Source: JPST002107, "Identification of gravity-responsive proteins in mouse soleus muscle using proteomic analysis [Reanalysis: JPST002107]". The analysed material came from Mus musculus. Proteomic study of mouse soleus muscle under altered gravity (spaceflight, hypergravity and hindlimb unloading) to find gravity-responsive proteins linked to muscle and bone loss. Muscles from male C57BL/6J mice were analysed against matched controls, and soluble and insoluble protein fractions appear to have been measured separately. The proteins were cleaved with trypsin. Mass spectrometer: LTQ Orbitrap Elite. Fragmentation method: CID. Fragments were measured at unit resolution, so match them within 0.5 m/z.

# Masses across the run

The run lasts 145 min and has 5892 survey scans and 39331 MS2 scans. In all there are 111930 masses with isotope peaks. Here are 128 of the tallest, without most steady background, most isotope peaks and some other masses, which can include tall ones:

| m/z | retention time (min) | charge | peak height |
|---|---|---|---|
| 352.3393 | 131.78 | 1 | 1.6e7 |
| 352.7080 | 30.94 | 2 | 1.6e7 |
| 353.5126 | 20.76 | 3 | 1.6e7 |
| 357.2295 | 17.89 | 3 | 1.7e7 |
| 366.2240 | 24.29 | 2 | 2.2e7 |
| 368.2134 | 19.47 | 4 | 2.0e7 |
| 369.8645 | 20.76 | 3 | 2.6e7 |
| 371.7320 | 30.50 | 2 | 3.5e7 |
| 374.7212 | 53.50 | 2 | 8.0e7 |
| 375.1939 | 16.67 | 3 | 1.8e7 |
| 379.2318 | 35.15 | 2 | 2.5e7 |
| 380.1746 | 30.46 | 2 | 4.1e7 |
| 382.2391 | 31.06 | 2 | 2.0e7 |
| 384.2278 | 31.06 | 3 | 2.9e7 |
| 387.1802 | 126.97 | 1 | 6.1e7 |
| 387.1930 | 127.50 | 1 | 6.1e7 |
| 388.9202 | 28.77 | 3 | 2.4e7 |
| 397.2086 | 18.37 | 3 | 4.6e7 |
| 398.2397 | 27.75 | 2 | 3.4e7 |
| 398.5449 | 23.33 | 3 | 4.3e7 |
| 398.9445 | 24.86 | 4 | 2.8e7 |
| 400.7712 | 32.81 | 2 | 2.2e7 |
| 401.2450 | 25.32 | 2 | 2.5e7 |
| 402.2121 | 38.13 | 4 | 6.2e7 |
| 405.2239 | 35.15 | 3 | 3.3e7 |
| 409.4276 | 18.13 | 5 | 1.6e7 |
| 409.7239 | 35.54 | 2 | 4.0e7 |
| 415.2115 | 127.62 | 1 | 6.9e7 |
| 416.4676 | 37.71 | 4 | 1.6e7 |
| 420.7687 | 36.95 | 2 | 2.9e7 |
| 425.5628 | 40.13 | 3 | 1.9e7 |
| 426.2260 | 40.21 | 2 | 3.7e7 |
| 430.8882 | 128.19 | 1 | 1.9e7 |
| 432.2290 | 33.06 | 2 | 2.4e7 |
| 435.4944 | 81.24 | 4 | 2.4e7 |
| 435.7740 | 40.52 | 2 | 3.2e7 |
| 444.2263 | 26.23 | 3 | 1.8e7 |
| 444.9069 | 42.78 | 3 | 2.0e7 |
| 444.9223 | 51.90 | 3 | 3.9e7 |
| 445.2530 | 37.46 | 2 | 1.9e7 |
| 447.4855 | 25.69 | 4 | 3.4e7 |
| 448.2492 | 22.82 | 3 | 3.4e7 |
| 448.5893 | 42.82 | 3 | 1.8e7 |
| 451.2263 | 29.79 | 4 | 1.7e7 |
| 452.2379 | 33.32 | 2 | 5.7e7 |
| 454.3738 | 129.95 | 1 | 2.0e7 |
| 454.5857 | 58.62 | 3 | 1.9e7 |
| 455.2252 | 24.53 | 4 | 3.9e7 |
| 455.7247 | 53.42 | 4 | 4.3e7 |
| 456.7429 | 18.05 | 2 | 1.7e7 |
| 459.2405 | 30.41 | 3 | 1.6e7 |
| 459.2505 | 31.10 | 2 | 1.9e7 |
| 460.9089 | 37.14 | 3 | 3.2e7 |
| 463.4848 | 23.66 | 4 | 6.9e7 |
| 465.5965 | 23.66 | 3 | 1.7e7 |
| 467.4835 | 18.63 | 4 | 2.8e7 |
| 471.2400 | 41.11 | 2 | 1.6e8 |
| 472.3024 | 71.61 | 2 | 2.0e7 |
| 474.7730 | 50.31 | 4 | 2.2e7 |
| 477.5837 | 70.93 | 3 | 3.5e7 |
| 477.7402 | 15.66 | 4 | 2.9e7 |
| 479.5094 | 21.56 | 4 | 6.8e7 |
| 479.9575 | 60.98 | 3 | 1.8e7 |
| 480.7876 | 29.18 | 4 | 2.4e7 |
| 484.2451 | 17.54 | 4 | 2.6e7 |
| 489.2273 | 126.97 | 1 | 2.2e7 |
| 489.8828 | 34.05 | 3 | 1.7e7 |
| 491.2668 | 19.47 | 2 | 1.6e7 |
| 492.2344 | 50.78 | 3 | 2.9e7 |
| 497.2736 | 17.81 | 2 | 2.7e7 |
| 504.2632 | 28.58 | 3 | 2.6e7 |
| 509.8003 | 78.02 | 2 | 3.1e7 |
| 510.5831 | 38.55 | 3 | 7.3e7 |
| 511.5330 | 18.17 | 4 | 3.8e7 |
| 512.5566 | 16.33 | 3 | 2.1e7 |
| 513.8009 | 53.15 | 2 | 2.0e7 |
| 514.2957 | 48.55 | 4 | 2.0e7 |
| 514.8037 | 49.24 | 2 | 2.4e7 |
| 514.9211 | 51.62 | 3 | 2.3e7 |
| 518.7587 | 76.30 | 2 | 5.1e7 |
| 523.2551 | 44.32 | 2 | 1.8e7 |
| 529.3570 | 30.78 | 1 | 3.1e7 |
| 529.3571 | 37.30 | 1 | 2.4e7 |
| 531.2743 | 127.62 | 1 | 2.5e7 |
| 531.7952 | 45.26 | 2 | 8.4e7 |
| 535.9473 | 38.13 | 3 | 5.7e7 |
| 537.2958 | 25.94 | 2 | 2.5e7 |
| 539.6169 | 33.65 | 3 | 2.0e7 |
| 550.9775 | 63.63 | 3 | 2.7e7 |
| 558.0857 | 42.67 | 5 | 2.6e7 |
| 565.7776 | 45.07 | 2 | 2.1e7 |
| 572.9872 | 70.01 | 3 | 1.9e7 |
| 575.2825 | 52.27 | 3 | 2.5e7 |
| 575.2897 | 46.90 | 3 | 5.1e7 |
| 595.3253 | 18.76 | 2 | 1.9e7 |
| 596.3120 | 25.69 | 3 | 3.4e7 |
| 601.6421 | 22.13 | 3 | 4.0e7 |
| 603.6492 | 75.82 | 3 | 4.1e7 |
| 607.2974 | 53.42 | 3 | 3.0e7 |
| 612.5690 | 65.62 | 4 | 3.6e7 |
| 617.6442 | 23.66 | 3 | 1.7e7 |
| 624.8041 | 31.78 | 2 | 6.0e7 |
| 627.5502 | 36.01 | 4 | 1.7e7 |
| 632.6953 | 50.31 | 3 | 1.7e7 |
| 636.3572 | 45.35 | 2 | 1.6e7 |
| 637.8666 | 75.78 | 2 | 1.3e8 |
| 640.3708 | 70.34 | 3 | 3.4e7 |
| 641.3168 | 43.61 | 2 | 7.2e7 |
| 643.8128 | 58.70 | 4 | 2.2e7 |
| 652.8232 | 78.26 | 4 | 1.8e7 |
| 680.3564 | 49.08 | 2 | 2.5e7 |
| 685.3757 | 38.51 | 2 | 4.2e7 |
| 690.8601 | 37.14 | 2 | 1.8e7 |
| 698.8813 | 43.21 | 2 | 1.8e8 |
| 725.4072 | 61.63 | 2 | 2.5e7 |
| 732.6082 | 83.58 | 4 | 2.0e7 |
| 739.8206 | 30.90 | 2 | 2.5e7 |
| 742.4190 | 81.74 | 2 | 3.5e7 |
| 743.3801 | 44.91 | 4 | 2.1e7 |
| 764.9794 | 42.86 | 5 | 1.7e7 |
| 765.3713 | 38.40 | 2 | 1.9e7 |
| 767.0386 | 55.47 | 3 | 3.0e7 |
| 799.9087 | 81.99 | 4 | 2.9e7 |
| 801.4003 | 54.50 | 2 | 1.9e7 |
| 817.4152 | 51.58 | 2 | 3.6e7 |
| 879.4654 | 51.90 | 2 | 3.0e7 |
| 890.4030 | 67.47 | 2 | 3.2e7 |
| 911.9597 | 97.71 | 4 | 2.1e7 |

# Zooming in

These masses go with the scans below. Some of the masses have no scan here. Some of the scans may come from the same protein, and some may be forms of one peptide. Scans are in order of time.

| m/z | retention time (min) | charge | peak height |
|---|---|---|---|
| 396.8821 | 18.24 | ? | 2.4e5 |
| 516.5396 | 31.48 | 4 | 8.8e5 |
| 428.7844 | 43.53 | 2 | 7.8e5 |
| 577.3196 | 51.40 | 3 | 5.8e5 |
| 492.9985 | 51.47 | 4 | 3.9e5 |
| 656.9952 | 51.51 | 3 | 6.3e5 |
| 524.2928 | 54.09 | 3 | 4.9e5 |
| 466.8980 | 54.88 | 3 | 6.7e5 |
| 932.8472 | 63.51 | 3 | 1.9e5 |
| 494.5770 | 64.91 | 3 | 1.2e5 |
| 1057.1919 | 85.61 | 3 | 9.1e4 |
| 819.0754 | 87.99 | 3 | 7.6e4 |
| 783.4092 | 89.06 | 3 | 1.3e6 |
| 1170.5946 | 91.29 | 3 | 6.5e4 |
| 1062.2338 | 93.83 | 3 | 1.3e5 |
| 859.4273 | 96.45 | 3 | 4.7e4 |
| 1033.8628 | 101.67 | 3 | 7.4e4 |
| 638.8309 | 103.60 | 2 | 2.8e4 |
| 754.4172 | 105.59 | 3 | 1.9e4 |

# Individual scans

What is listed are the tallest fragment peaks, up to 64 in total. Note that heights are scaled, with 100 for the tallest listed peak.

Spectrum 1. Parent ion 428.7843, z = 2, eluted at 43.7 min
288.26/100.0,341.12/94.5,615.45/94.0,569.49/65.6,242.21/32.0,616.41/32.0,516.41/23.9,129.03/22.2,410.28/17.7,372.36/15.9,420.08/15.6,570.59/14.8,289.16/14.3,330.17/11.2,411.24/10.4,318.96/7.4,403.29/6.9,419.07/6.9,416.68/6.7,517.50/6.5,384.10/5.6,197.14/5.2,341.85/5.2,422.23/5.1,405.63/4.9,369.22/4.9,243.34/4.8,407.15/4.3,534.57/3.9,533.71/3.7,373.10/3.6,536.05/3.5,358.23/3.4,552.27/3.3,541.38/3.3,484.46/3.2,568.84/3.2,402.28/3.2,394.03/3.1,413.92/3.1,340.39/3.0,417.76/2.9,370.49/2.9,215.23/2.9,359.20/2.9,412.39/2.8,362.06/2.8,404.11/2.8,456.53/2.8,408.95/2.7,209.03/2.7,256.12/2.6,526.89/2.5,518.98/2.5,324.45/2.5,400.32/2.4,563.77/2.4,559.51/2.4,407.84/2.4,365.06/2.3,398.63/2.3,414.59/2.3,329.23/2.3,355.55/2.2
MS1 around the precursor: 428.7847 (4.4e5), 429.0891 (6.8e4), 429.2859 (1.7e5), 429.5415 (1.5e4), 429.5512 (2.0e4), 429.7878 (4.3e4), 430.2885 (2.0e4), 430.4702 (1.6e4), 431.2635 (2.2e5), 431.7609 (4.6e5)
Putative peptide: LKVLDLR
Reliability: 0.99
Identified fragments: b2 (242.21), y2 (288.26), y6²⁺ (372.36), y3 (403.29), p-H2O²⁺ (420.08), y4 (516.41), y4 iso1 (517.50), b5 (569.49), b5 iso1 (570.59), y5 (615.45), y5 iso1 (616.41)

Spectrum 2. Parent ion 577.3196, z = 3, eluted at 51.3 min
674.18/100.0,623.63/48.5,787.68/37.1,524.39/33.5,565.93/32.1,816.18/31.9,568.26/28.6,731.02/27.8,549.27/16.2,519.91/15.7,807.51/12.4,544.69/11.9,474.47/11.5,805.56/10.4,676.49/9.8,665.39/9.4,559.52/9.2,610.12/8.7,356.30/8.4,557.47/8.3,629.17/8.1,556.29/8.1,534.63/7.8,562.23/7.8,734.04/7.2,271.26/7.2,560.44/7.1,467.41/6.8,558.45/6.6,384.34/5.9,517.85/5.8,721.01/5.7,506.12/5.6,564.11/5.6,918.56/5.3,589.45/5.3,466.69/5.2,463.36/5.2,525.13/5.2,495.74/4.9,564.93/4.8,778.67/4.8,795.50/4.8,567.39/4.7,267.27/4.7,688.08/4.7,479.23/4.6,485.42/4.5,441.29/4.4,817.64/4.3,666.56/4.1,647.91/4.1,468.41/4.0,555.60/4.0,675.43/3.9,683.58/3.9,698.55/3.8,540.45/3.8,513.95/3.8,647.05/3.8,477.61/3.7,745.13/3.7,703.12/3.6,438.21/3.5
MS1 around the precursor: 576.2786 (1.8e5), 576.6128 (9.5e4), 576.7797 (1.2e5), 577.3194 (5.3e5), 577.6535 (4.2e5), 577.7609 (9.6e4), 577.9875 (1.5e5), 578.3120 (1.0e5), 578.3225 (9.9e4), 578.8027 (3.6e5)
Putative peptide: VGNLTVVGK[+57.0215]ESDSVLR
Reliability: 0.85
Not ruled out: none of these, probability 0.15
Identified fragments: a4 (356.30), b4 (384.34), b5-H2O (467.41), y4 (474.47), b5 (485.42), y9²⁺ (524.39), y15³⁺ (544.69), y5 (589.45), y11²⁺ (623.63), b12²⁺ (629.17), y12²⁺ (674.18), y6 (676.49), b7 (683.58), y14²⁺ (787.68), y7 (805.56), y15²⁺ (816.18)

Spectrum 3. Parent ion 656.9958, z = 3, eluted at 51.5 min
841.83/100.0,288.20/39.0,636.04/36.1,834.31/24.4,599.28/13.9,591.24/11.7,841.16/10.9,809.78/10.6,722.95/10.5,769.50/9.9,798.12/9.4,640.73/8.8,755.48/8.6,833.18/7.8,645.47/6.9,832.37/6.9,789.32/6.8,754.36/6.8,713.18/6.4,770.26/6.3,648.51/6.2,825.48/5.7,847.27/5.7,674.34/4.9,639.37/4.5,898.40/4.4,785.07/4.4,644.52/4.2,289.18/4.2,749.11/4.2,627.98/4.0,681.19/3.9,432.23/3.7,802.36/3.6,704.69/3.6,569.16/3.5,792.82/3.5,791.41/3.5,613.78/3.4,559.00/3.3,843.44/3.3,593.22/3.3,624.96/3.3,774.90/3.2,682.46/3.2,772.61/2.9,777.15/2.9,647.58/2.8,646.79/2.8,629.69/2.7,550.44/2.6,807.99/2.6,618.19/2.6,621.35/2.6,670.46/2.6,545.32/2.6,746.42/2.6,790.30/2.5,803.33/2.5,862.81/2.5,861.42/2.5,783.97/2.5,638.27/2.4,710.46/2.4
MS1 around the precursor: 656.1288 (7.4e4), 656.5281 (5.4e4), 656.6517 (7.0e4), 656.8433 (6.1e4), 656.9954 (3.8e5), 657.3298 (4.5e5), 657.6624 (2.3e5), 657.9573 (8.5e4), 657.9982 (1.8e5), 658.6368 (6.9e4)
Putative peptide: SSKELEDM[+15.9949]NQKLFDLR
Reliability: 0.99
Identified fragments: y2 (288.20), b4 (432.23), b5 (545.32), y9²⁺ (591.24), y14³⁺ or b15³⁺ (599.28), b6 (674.34), y12²⁺ (769.50), b7 (789.32), b7 iso1 (790.30), y6 (791.41), y13²⁺ (834.31), b14²⁺ (841.83)

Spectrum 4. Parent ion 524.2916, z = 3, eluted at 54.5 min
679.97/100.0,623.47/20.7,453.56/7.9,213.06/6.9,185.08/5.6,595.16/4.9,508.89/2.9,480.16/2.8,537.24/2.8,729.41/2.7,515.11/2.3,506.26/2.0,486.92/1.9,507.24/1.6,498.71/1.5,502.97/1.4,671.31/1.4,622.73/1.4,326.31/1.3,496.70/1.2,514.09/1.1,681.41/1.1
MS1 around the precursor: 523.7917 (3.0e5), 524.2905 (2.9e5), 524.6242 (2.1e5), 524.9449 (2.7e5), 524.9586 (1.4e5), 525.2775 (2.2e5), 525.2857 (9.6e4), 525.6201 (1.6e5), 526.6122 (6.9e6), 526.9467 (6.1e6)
Putative peptide: LVLGDNSLAIREN[+0.9840]R
Reliability: 0.75
Not ruled out: LVLGDN[+0.9840]SLAIRENR, probability 0.05; none of these, probability 0.20
Identified fragments for the leading candidate: a2 (185.08), b2 (213.06), y9²⁺ (537.24), y11²⁺ (623.47), y12²⁺ (679.97), y13²⁺ (729.41)

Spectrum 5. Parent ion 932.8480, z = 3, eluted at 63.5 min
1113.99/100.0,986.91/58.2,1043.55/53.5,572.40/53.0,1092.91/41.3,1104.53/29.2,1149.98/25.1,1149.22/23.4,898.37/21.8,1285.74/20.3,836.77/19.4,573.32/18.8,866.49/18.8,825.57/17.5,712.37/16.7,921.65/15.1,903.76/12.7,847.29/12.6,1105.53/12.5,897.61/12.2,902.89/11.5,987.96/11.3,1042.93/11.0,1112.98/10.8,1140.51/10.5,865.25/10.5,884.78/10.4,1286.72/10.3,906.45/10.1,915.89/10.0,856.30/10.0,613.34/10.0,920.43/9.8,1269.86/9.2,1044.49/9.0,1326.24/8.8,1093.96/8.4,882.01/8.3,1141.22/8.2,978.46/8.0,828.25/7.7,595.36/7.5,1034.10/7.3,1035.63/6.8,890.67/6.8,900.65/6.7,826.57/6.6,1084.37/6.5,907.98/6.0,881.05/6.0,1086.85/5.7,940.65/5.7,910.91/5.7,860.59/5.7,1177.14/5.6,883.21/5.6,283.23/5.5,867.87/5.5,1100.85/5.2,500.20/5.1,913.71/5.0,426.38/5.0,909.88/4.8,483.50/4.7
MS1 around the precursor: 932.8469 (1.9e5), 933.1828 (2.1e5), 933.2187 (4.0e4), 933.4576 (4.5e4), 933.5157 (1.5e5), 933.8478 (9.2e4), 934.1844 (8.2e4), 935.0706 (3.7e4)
Putative peptide: AENGKLVIN[+0.9840]GKPITIFQERDPTNIK
Reliability: 0.70
Not ruled out: AENGKLVINGKPITIFQ[+0.9840]ERDPTNIK, probability 0.05; none of these, probability 0.25
Identified fragments for the leading candidate: b5 (500.20), y5 (572.40), y5 iso1 (573.32), b6-H2O (595.36), b6 (613.34), b7 (712.37), b8 (825.57), y14²⁺ (836.77), y23³⁺ (866.49), y15²⁺ (900.65), b9 (940.65), y17²⁺ (986.91), y18-H2O²⁺ (1034.10), y18²⁺ (1043.55), y19²⁺ (1092.91), y9 (1100.85), b20²⁺ (1112.98), y20²⁺ (1149.22)

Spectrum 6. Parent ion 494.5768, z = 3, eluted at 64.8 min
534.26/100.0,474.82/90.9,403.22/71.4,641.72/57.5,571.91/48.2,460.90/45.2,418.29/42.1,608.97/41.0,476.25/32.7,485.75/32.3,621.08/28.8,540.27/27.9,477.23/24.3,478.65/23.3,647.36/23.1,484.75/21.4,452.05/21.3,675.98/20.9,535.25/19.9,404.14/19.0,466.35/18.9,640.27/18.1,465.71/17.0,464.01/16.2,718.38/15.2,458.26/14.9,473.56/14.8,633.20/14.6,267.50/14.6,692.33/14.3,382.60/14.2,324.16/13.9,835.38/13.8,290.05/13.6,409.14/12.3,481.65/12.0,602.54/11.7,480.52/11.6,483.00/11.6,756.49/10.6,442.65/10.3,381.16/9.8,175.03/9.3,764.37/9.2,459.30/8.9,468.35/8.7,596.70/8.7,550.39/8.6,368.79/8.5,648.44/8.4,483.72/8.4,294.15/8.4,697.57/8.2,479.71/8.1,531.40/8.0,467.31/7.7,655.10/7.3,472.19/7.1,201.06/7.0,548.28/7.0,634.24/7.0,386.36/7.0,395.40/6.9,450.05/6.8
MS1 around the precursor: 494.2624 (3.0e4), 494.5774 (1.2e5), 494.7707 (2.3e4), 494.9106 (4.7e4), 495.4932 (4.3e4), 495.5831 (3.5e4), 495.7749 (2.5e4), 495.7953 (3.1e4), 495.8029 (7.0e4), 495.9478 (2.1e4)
Putative peptide: MM[+15.9949]KDLEALMLDR
Reliability: 0.75
Not ruled out: M[+15.9949]MKDLEALMLDR, probability 0.25
Identified fragments for the leading candidate: y1 (175.03), y2 (290.05), b6²⁺ (382.60), y3 (403.22), y3 iso1 (404.14), b7²⁺ (418.29), b8²⁺ (474.82), b9-H2O²⁺ (531.40), y4 (534.26), y4 iso1 (535.25), b9²⁺ (540.27), b10²⁺ (596.70), y10²⁺ (602.54), y5 (647.36), y5 iso1 (648.44), y11²⁺ (675.98), y6 (718.38), b6 (764.37), b7 (835.38)

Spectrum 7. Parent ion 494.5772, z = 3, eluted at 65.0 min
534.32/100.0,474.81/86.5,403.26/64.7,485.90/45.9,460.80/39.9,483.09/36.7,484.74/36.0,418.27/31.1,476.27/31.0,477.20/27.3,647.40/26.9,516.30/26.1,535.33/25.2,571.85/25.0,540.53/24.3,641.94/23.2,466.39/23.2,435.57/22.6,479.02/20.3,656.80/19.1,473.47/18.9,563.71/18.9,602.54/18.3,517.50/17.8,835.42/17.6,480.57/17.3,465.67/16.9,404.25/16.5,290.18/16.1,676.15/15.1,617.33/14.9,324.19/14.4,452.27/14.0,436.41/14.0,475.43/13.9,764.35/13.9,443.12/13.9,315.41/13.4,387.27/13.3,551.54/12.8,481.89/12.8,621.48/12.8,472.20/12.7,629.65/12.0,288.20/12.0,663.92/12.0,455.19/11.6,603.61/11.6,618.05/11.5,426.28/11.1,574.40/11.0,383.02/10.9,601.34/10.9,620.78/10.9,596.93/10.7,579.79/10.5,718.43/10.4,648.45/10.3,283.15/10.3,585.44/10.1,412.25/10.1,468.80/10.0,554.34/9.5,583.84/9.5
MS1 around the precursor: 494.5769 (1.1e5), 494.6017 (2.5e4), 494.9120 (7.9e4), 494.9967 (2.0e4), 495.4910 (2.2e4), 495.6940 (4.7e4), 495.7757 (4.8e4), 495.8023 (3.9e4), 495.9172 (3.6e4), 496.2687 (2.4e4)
Putative peptide: MM[+15.9949]KDLEALMLDR
Reliability: 0.60
Not ruled out: M[+15.9949]MKDLEALMLDR, probability 0.35
Identified fragments for the leading candidate: y2 (290.18), y3 (403.26), y3 iso1 (404.25), b7²⁺ (418.27), b8²⁺ (474.81), y4 (534.32), y4 iso1 (535.33), b9²⁺ (540.53), b10²⁺ (596.93), y10²⁺ (602.54), b5-H2O (617.33), y5 (647.40), y5 iso1 (648.45), y11²⁺ (676.15), y6 (718.43), b6 (764.35), b7 (835.42)

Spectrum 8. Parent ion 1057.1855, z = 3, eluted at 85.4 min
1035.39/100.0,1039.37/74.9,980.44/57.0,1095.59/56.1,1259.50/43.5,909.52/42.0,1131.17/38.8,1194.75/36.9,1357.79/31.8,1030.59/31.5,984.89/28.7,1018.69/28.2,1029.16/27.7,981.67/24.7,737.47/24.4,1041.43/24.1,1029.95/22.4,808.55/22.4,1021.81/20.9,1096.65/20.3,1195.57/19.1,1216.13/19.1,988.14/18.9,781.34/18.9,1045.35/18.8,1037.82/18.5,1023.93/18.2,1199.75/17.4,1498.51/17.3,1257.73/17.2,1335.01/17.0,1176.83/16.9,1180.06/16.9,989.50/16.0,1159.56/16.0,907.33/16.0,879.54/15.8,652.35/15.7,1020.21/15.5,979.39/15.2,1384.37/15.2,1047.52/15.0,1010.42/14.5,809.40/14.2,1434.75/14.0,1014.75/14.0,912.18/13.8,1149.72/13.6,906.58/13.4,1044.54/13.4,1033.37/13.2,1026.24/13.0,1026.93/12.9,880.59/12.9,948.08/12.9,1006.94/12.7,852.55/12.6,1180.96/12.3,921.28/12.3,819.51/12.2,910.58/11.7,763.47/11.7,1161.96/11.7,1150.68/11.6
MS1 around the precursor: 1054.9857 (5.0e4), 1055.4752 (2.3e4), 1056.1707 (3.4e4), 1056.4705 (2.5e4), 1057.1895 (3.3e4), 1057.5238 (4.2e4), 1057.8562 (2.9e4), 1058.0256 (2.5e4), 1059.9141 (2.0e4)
Putative peptide: QGEEFEQKIGQ[+0.9840]PTLLLYVDAGAETM[+15.9949]TQR
Reliability: 0.55
Not ruled out: QGEEFEQ[+0.9840]KIGQPTLLLYVDAGAETM[+15.9949]TQR, probability 0.15; Q[+0.9840]GEEFEQKIGQPTLLLYVDAGAETM[+15.9949]TQR, probability 0.10; none of these, probability 0.20
Identified fragments for the leading candidate: y5 (652.35), b13²⁺ (737.47), y6-H2O (763.47), y6 (781.34), y7 (852.55), b16²⁺ (907.33), y8 (909.52), y8 iso1 (910.58), y17²⁺ (948.08), y9 (980.44), y19²⁺ (1041.43), y10 (1095.59), y10 iso1 (1096.65), b20²⁺ (1131.17), y21²⁺ (1161.96), y11 (1194.75), y11 iso1 (1195.57), b11-H2O (1257.73), b23²⁺ (1259.50), y12 (1357.79), b27²⁺ (1498.51)

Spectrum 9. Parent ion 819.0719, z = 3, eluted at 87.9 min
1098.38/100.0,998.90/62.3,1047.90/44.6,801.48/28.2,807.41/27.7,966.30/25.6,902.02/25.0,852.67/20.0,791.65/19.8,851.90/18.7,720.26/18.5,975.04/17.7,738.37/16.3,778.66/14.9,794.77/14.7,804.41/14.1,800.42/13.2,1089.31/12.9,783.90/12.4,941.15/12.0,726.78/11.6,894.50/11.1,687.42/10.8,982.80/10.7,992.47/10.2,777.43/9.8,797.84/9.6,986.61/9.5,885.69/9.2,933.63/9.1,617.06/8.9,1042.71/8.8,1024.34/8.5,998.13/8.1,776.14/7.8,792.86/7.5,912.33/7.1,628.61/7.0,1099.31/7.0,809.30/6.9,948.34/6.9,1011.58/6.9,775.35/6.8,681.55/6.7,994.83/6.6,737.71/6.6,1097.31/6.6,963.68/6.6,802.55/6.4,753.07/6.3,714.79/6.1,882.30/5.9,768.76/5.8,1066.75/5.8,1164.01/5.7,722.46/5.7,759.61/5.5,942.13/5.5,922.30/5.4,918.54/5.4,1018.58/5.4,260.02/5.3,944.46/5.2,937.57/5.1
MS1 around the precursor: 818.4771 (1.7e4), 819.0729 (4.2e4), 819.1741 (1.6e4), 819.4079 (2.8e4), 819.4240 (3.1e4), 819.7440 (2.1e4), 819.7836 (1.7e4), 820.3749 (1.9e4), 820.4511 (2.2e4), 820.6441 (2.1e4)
Putative peptide: unknown

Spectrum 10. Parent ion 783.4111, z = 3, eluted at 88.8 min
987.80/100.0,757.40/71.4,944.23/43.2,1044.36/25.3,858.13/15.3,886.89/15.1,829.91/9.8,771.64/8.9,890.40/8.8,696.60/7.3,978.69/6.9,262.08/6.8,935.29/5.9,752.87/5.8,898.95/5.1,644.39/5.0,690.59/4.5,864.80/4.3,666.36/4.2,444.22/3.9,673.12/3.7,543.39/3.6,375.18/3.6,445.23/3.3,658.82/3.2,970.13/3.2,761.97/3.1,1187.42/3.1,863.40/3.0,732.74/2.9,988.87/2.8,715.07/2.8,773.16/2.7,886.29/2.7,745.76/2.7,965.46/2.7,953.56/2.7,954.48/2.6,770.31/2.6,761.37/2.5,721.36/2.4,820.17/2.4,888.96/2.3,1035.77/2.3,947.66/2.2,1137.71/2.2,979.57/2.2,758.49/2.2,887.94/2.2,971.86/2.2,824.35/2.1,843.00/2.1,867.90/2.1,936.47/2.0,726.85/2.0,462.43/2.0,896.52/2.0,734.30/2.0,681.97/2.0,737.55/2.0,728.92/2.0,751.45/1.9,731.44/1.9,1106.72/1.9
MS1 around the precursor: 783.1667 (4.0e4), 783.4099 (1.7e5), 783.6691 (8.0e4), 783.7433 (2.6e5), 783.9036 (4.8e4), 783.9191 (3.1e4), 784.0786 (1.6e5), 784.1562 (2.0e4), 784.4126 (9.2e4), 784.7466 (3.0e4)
Putative peptide: FNISNGGPAPEAITDKIFQ[+0.9840]ISK
Reliability: 0.65
Not ruled out: FNISN[+0.9840]GGPAPEAITDKIFQISK, probability 0.15; none of these, probability 0.20
Identified fragments for the leading candidate: b2 (262.08), b3 (375.18), b4-H2O (444.22), b8-NH3 (770.31), y15²⁺ (829.91), b9 or y16²⁺ (858.13), b17²⁺ (863.40), y17²⁺ (886.89), y18²⁺ (944.23), y19²⁺ (987.80), y20²⁺ (1044.36)

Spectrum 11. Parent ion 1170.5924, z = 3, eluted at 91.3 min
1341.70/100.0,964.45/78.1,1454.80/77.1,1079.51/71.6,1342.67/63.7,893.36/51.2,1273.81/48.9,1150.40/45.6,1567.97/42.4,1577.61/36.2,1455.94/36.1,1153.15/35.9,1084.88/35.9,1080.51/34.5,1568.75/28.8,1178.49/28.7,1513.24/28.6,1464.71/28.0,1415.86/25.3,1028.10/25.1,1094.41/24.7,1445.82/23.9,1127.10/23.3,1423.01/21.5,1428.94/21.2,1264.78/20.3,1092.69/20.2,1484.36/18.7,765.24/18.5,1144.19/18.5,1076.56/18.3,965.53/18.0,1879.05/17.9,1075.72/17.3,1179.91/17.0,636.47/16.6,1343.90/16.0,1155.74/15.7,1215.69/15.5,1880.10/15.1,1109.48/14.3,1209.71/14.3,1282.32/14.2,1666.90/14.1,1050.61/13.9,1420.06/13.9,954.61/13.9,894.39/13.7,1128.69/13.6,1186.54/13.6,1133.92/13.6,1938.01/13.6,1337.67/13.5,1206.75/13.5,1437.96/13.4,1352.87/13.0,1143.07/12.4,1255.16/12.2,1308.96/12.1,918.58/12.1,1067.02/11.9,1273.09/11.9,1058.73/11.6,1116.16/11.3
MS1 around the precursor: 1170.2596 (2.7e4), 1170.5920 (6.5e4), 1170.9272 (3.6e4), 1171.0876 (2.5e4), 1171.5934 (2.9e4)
Putative peptide: EVKQGEEFEQKIGQPTLLLYVDAGAETMTQR at M+1
Reliability: 0.70
Not ruled out: EVKQGEEFEQ[+0.9840]KIGQPTLLLYVDAGAETMTQR, probability 0.10; EVKQGEEFEQKIGQ[+0.9840]PTLLLYVDAGAETMTQR, probability 0.05; none of these, probability 0.15
Identified fragments for the leading candidate: y5 (636.47), y6 (765.24), y8 (893.36), y8 iso1 (894.39), y9 (964.45), y9 iso1 (965.53), b18²⁺ (1028.10), b19-H2O²⁺ (1075.72), b9 (1076.56), y10 (1079.51), y10 iso1 (1080.51), b19²⁺ (1084.88), y29³⁺ (1094.41), y21-H2O²⁺ (1144.19), y21²⁺ (1153.15), y11 (1178.49), b10-H2O (1186.54), b21-H2O²⁺ (1206.75), b21²⁺ (1215.69), b23²⁺ (1308.96), b24²⁺ (1337.67), y12 (1341.70), y12 iso1 (1342.67), y25²⁺ (1420.06), b12 (1445.82), y13 (1454.80), y13 iso1 (1455.94), y26²⁺ (1484.36), y27²⁺ (1513.24), y14 (1567.97), y17 (1879.05), y17 iso1 (1880.10)

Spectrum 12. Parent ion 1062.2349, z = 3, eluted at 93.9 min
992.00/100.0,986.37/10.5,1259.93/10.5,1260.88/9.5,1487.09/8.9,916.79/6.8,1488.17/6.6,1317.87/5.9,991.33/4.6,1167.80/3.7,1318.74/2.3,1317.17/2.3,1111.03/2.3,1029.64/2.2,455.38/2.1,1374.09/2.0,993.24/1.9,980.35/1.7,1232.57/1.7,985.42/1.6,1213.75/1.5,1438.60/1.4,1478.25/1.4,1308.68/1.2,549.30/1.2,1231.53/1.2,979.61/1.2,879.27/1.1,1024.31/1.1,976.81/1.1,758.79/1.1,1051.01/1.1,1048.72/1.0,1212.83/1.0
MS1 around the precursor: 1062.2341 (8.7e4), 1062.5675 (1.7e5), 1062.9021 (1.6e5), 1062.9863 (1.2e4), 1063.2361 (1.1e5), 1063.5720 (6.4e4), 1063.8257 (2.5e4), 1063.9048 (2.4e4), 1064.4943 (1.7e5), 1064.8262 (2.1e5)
Putative peptide: VIPELNGKLTGMAFRVPTPN[+0.9840]VSVVDLTC[+57.0215]R
Reliability: 0.55
Not ruled out: none of these, probability 0.45
Identified fragments: y27³⁺ (992.00), y28³⁺ (1029.64), y20²⁺ (1111.03), y21²⁺ (1167.80), y23²⁺ (1259.93), y24²⁺ (1317.17), y27²⁺ (1487.09)

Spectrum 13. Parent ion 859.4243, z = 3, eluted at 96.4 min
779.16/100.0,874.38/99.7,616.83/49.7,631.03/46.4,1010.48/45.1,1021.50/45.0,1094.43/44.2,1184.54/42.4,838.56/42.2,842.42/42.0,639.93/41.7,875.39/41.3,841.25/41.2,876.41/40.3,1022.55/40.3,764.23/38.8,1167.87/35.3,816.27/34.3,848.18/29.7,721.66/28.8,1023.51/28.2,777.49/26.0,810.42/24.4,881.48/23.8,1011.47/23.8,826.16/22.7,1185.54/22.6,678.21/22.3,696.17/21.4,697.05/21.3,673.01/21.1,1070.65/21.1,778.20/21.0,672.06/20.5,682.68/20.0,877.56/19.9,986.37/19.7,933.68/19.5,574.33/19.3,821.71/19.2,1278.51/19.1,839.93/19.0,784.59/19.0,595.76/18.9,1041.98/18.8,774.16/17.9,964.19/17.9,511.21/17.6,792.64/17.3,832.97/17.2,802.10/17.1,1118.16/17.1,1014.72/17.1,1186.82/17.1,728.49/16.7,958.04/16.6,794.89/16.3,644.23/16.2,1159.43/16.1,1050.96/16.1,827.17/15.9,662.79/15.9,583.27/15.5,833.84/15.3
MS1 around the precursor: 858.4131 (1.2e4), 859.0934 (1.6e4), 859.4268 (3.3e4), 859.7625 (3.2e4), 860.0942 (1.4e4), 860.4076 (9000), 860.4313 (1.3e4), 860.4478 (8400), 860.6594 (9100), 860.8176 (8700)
Putative peptide: AC[+57.0215]FLRDIPFSAIYFPVYAHC[+57.0215]K at M+1
Reliability: 0.85
Not ruled out: AC[+57.0215]FLRDIPFSAIYFPC[+57.0215]YAHVK at M+1, probability 0.10
Identified fragments for the leading candidate: y8²⁺ (511.21), b11²⁺ (639.93), y5 (678.21), y12²⁺ (728.49), y6 (777.49), b13²⁺ (778.20), y13²⁺ (802.10), y7 (874.38), y7 iso1 (875.39), y8 (1021.50), y9 (1184.54), y9 iso1 (1185.54)

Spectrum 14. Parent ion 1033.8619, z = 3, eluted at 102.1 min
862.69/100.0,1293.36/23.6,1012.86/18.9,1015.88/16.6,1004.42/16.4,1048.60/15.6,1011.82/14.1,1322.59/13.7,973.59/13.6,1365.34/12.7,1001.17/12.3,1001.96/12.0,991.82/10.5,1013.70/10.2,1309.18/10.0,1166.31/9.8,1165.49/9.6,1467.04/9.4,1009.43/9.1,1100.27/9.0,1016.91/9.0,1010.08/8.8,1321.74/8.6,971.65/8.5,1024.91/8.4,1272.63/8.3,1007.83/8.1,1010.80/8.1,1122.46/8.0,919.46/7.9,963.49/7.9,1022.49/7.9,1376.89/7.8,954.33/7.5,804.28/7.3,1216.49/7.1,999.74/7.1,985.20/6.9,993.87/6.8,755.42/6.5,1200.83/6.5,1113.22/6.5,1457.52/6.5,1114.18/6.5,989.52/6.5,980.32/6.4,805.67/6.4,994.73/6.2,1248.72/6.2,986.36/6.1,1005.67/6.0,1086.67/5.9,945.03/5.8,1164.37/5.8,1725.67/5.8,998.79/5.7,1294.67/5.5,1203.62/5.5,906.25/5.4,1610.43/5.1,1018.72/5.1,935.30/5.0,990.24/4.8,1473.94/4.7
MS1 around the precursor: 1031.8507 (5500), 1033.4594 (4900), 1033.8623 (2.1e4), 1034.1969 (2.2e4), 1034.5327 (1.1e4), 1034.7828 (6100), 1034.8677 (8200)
Putative peptide: APSDSGPGTSFLGSDPAWASN[+0.9840]LFVPLPVRR
Reliability: 0.40
Not ruled out: none of these, probability 0.60
Identified fragments: y15²⁺ or y24³⁺ (862.69), b20²⁺ (945.03), y17²⁺ (963.49), b11 (1004.42), y19²⁺ (1048.60), y21²⁺ (1165.49), y24²⁺ (1293.36), y25²⁺ (1321.74), y26²⁺ (1365.34)

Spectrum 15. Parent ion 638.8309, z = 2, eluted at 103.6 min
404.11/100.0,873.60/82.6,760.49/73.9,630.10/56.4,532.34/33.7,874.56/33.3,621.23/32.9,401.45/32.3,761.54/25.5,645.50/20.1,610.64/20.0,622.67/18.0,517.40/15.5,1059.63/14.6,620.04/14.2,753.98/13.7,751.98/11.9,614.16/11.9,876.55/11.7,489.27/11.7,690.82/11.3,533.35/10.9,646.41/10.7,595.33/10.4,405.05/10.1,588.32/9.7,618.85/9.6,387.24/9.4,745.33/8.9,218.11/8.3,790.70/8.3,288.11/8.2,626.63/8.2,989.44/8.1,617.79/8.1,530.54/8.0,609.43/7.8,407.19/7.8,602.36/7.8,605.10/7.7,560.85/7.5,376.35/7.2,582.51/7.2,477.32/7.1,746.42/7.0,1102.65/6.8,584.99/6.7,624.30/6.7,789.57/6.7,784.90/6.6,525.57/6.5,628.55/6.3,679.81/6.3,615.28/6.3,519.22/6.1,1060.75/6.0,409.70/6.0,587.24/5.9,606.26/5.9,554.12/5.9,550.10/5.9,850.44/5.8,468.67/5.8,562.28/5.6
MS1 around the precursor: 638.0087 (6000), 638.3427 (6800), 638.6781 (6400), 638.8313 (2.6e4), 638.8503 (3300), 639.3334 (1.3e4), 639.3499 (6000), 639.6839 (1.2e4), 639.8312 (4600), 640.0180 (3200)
Putative peptide: C[+57.0215]GWLDLMILR
Reliability: 0.99
Identified fragments: b2 (218.11), y2 (288.11), a3 (376.35), y3 (401.45), b3 (404.11), b3 iso1 (405.05), a4 (489.27), b4 (517.40), y8²⁺ (530.54), y4 (532.34), y4 iso1 (533.35), y5-NH3 (628.55), p-H2O²⁺ (630.10), y5 (645.50), y5 iso1 (646.41), b6 (745.33), y6 (760.49), y6 iso1 (761.54), y7 (873.60), y7 iso1 (874.56), b7 (876.55), b8 (989.44), y8 (1059.63), y8 iso1 (1060.75), b9 (1102.65)

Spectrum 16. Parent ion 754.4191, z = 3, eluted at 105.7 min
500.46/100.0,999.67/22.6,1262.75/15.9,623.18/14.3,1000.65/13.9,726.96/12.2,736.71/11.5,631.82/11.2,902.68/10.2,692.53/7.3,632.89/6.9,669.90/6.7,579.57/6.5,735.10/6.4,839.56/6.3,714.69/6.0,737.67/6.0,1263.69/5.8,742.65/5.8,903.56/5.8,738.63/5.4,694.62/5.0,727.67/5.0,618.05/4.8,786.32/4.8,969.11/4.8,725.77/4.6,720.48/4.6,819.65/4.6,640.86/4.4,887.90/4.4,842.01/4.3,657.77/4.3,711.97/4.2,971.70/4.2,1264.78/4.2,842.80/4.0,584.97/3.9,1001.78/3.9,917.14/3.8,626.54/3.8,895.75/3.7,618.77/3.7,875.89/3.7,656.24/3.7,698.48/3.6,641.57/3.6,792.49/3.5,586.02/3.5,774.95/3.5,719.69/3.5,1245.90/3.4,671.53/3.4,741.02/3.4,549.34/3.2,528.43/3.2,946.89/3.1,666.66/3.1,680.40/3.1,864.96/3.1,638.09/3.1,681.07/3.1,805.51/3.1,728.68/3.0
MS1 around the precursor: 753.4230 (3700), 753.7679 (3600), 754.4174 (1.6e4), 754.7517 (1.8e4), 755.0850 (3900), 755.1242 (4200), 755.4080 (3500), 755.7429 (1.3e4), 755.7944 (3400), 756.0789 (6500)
Putative peptide: Q[-17.0265]KMTLESFSKVPPLIASFVR
Reliability: 0.35
Not ruled out: none of these, probability 0.65
Identified fragments: y9²⁺ (500.46), b11-H2O²⁺ (623.18), y6 (692.53), y7 (805.51), y16²⁺ (895.75), y8 (902.68), y8 iso1 (903.56), y9 (999.67), y9 iso1 (1000.65), b11 (1262.75), b11 iso1 (1263.69)

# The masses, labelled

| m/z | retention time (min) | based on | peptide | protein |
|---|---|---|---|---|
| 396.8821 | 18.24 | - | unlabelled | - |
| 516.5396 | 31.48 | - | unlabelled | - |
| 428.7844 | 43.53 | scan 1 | LKVLDLR | Tnni1 (or a close relative) |
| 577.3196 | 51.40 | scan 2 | VGNLTVVGK[+57.0215]ESDSVLR | Got1 |
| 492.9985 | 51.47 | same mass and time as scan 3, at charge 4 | SSKELEDM[+15.9949]NQKLFDLR | Tnni2 |
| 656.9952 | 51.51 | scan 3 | SSKELEDM[+15.9949]NQKLFDLR | Tnni2 |
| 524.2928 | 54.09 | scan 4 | LVLGDNSLAIREN[+0.9840]R (site uncertain) | Got1 |
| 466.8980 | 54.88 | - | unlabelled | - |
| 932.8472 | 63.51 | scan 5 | AENGKLVIN[+0.9840]GKPITIFQERDPTNIK (uncertain) | Gapdh, if the peptide is right |
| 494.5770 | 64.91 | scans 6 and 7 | MM[+15.9949]KDLEALMLDR (site uncertain) | Pgm1 |
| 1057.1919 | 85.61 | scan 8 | QGEEFEQKIGQ[+0.9840]PTLLLYVDAGAETM[+15.9949]TQR (uncertain) | Ak1, if the peptide is right |
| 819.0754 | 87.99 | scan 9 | unlabelled | - |
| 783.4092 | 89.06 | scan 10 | FNISNGGPAPEAITDKIFQ[+0.9840]ISK (uncertain) | Pgm1, if the peptide is right |
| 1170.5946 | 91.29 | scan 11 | EVKQGEEFEQKIGQPTLLLYVDAGAETMTQR at M+1 (modification uncertain) | Ak1 |
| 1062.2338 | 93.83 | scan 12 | VIPELNGKLTGMAFRVPTPN[+0.9840]VSVVDLTC[+57.0215]R (uncertain) | Gapdh, if the peptide is right |
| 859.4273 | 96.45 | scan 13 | AC[+57.0215]FLRDIPFSAIYFPVYAHC[+57.0215]K at M+1 | Slc25a12 |
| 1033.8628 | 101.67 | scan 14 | APSDSGPGTSFLGSDPAWASN[+0.9840]LFVPLPVRR (only a guess) | Phyhd1, if the peptide is right |
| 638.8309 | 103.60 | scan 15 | C[+57.0215]GWLDLMILR | Adss1 |
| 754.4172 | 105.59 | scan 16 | Q[-17.0265]KMTLESFSKVPPLIASFVR (only a guess) | Gsto1, if the peptide is right |

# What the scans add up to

- Scans 2 and 4: 2 peptides of Aspartate aminotransferase, cytoplasmic (Got1, P05201). These scans cover residues 87-100 and 268-283 of its 413 residues.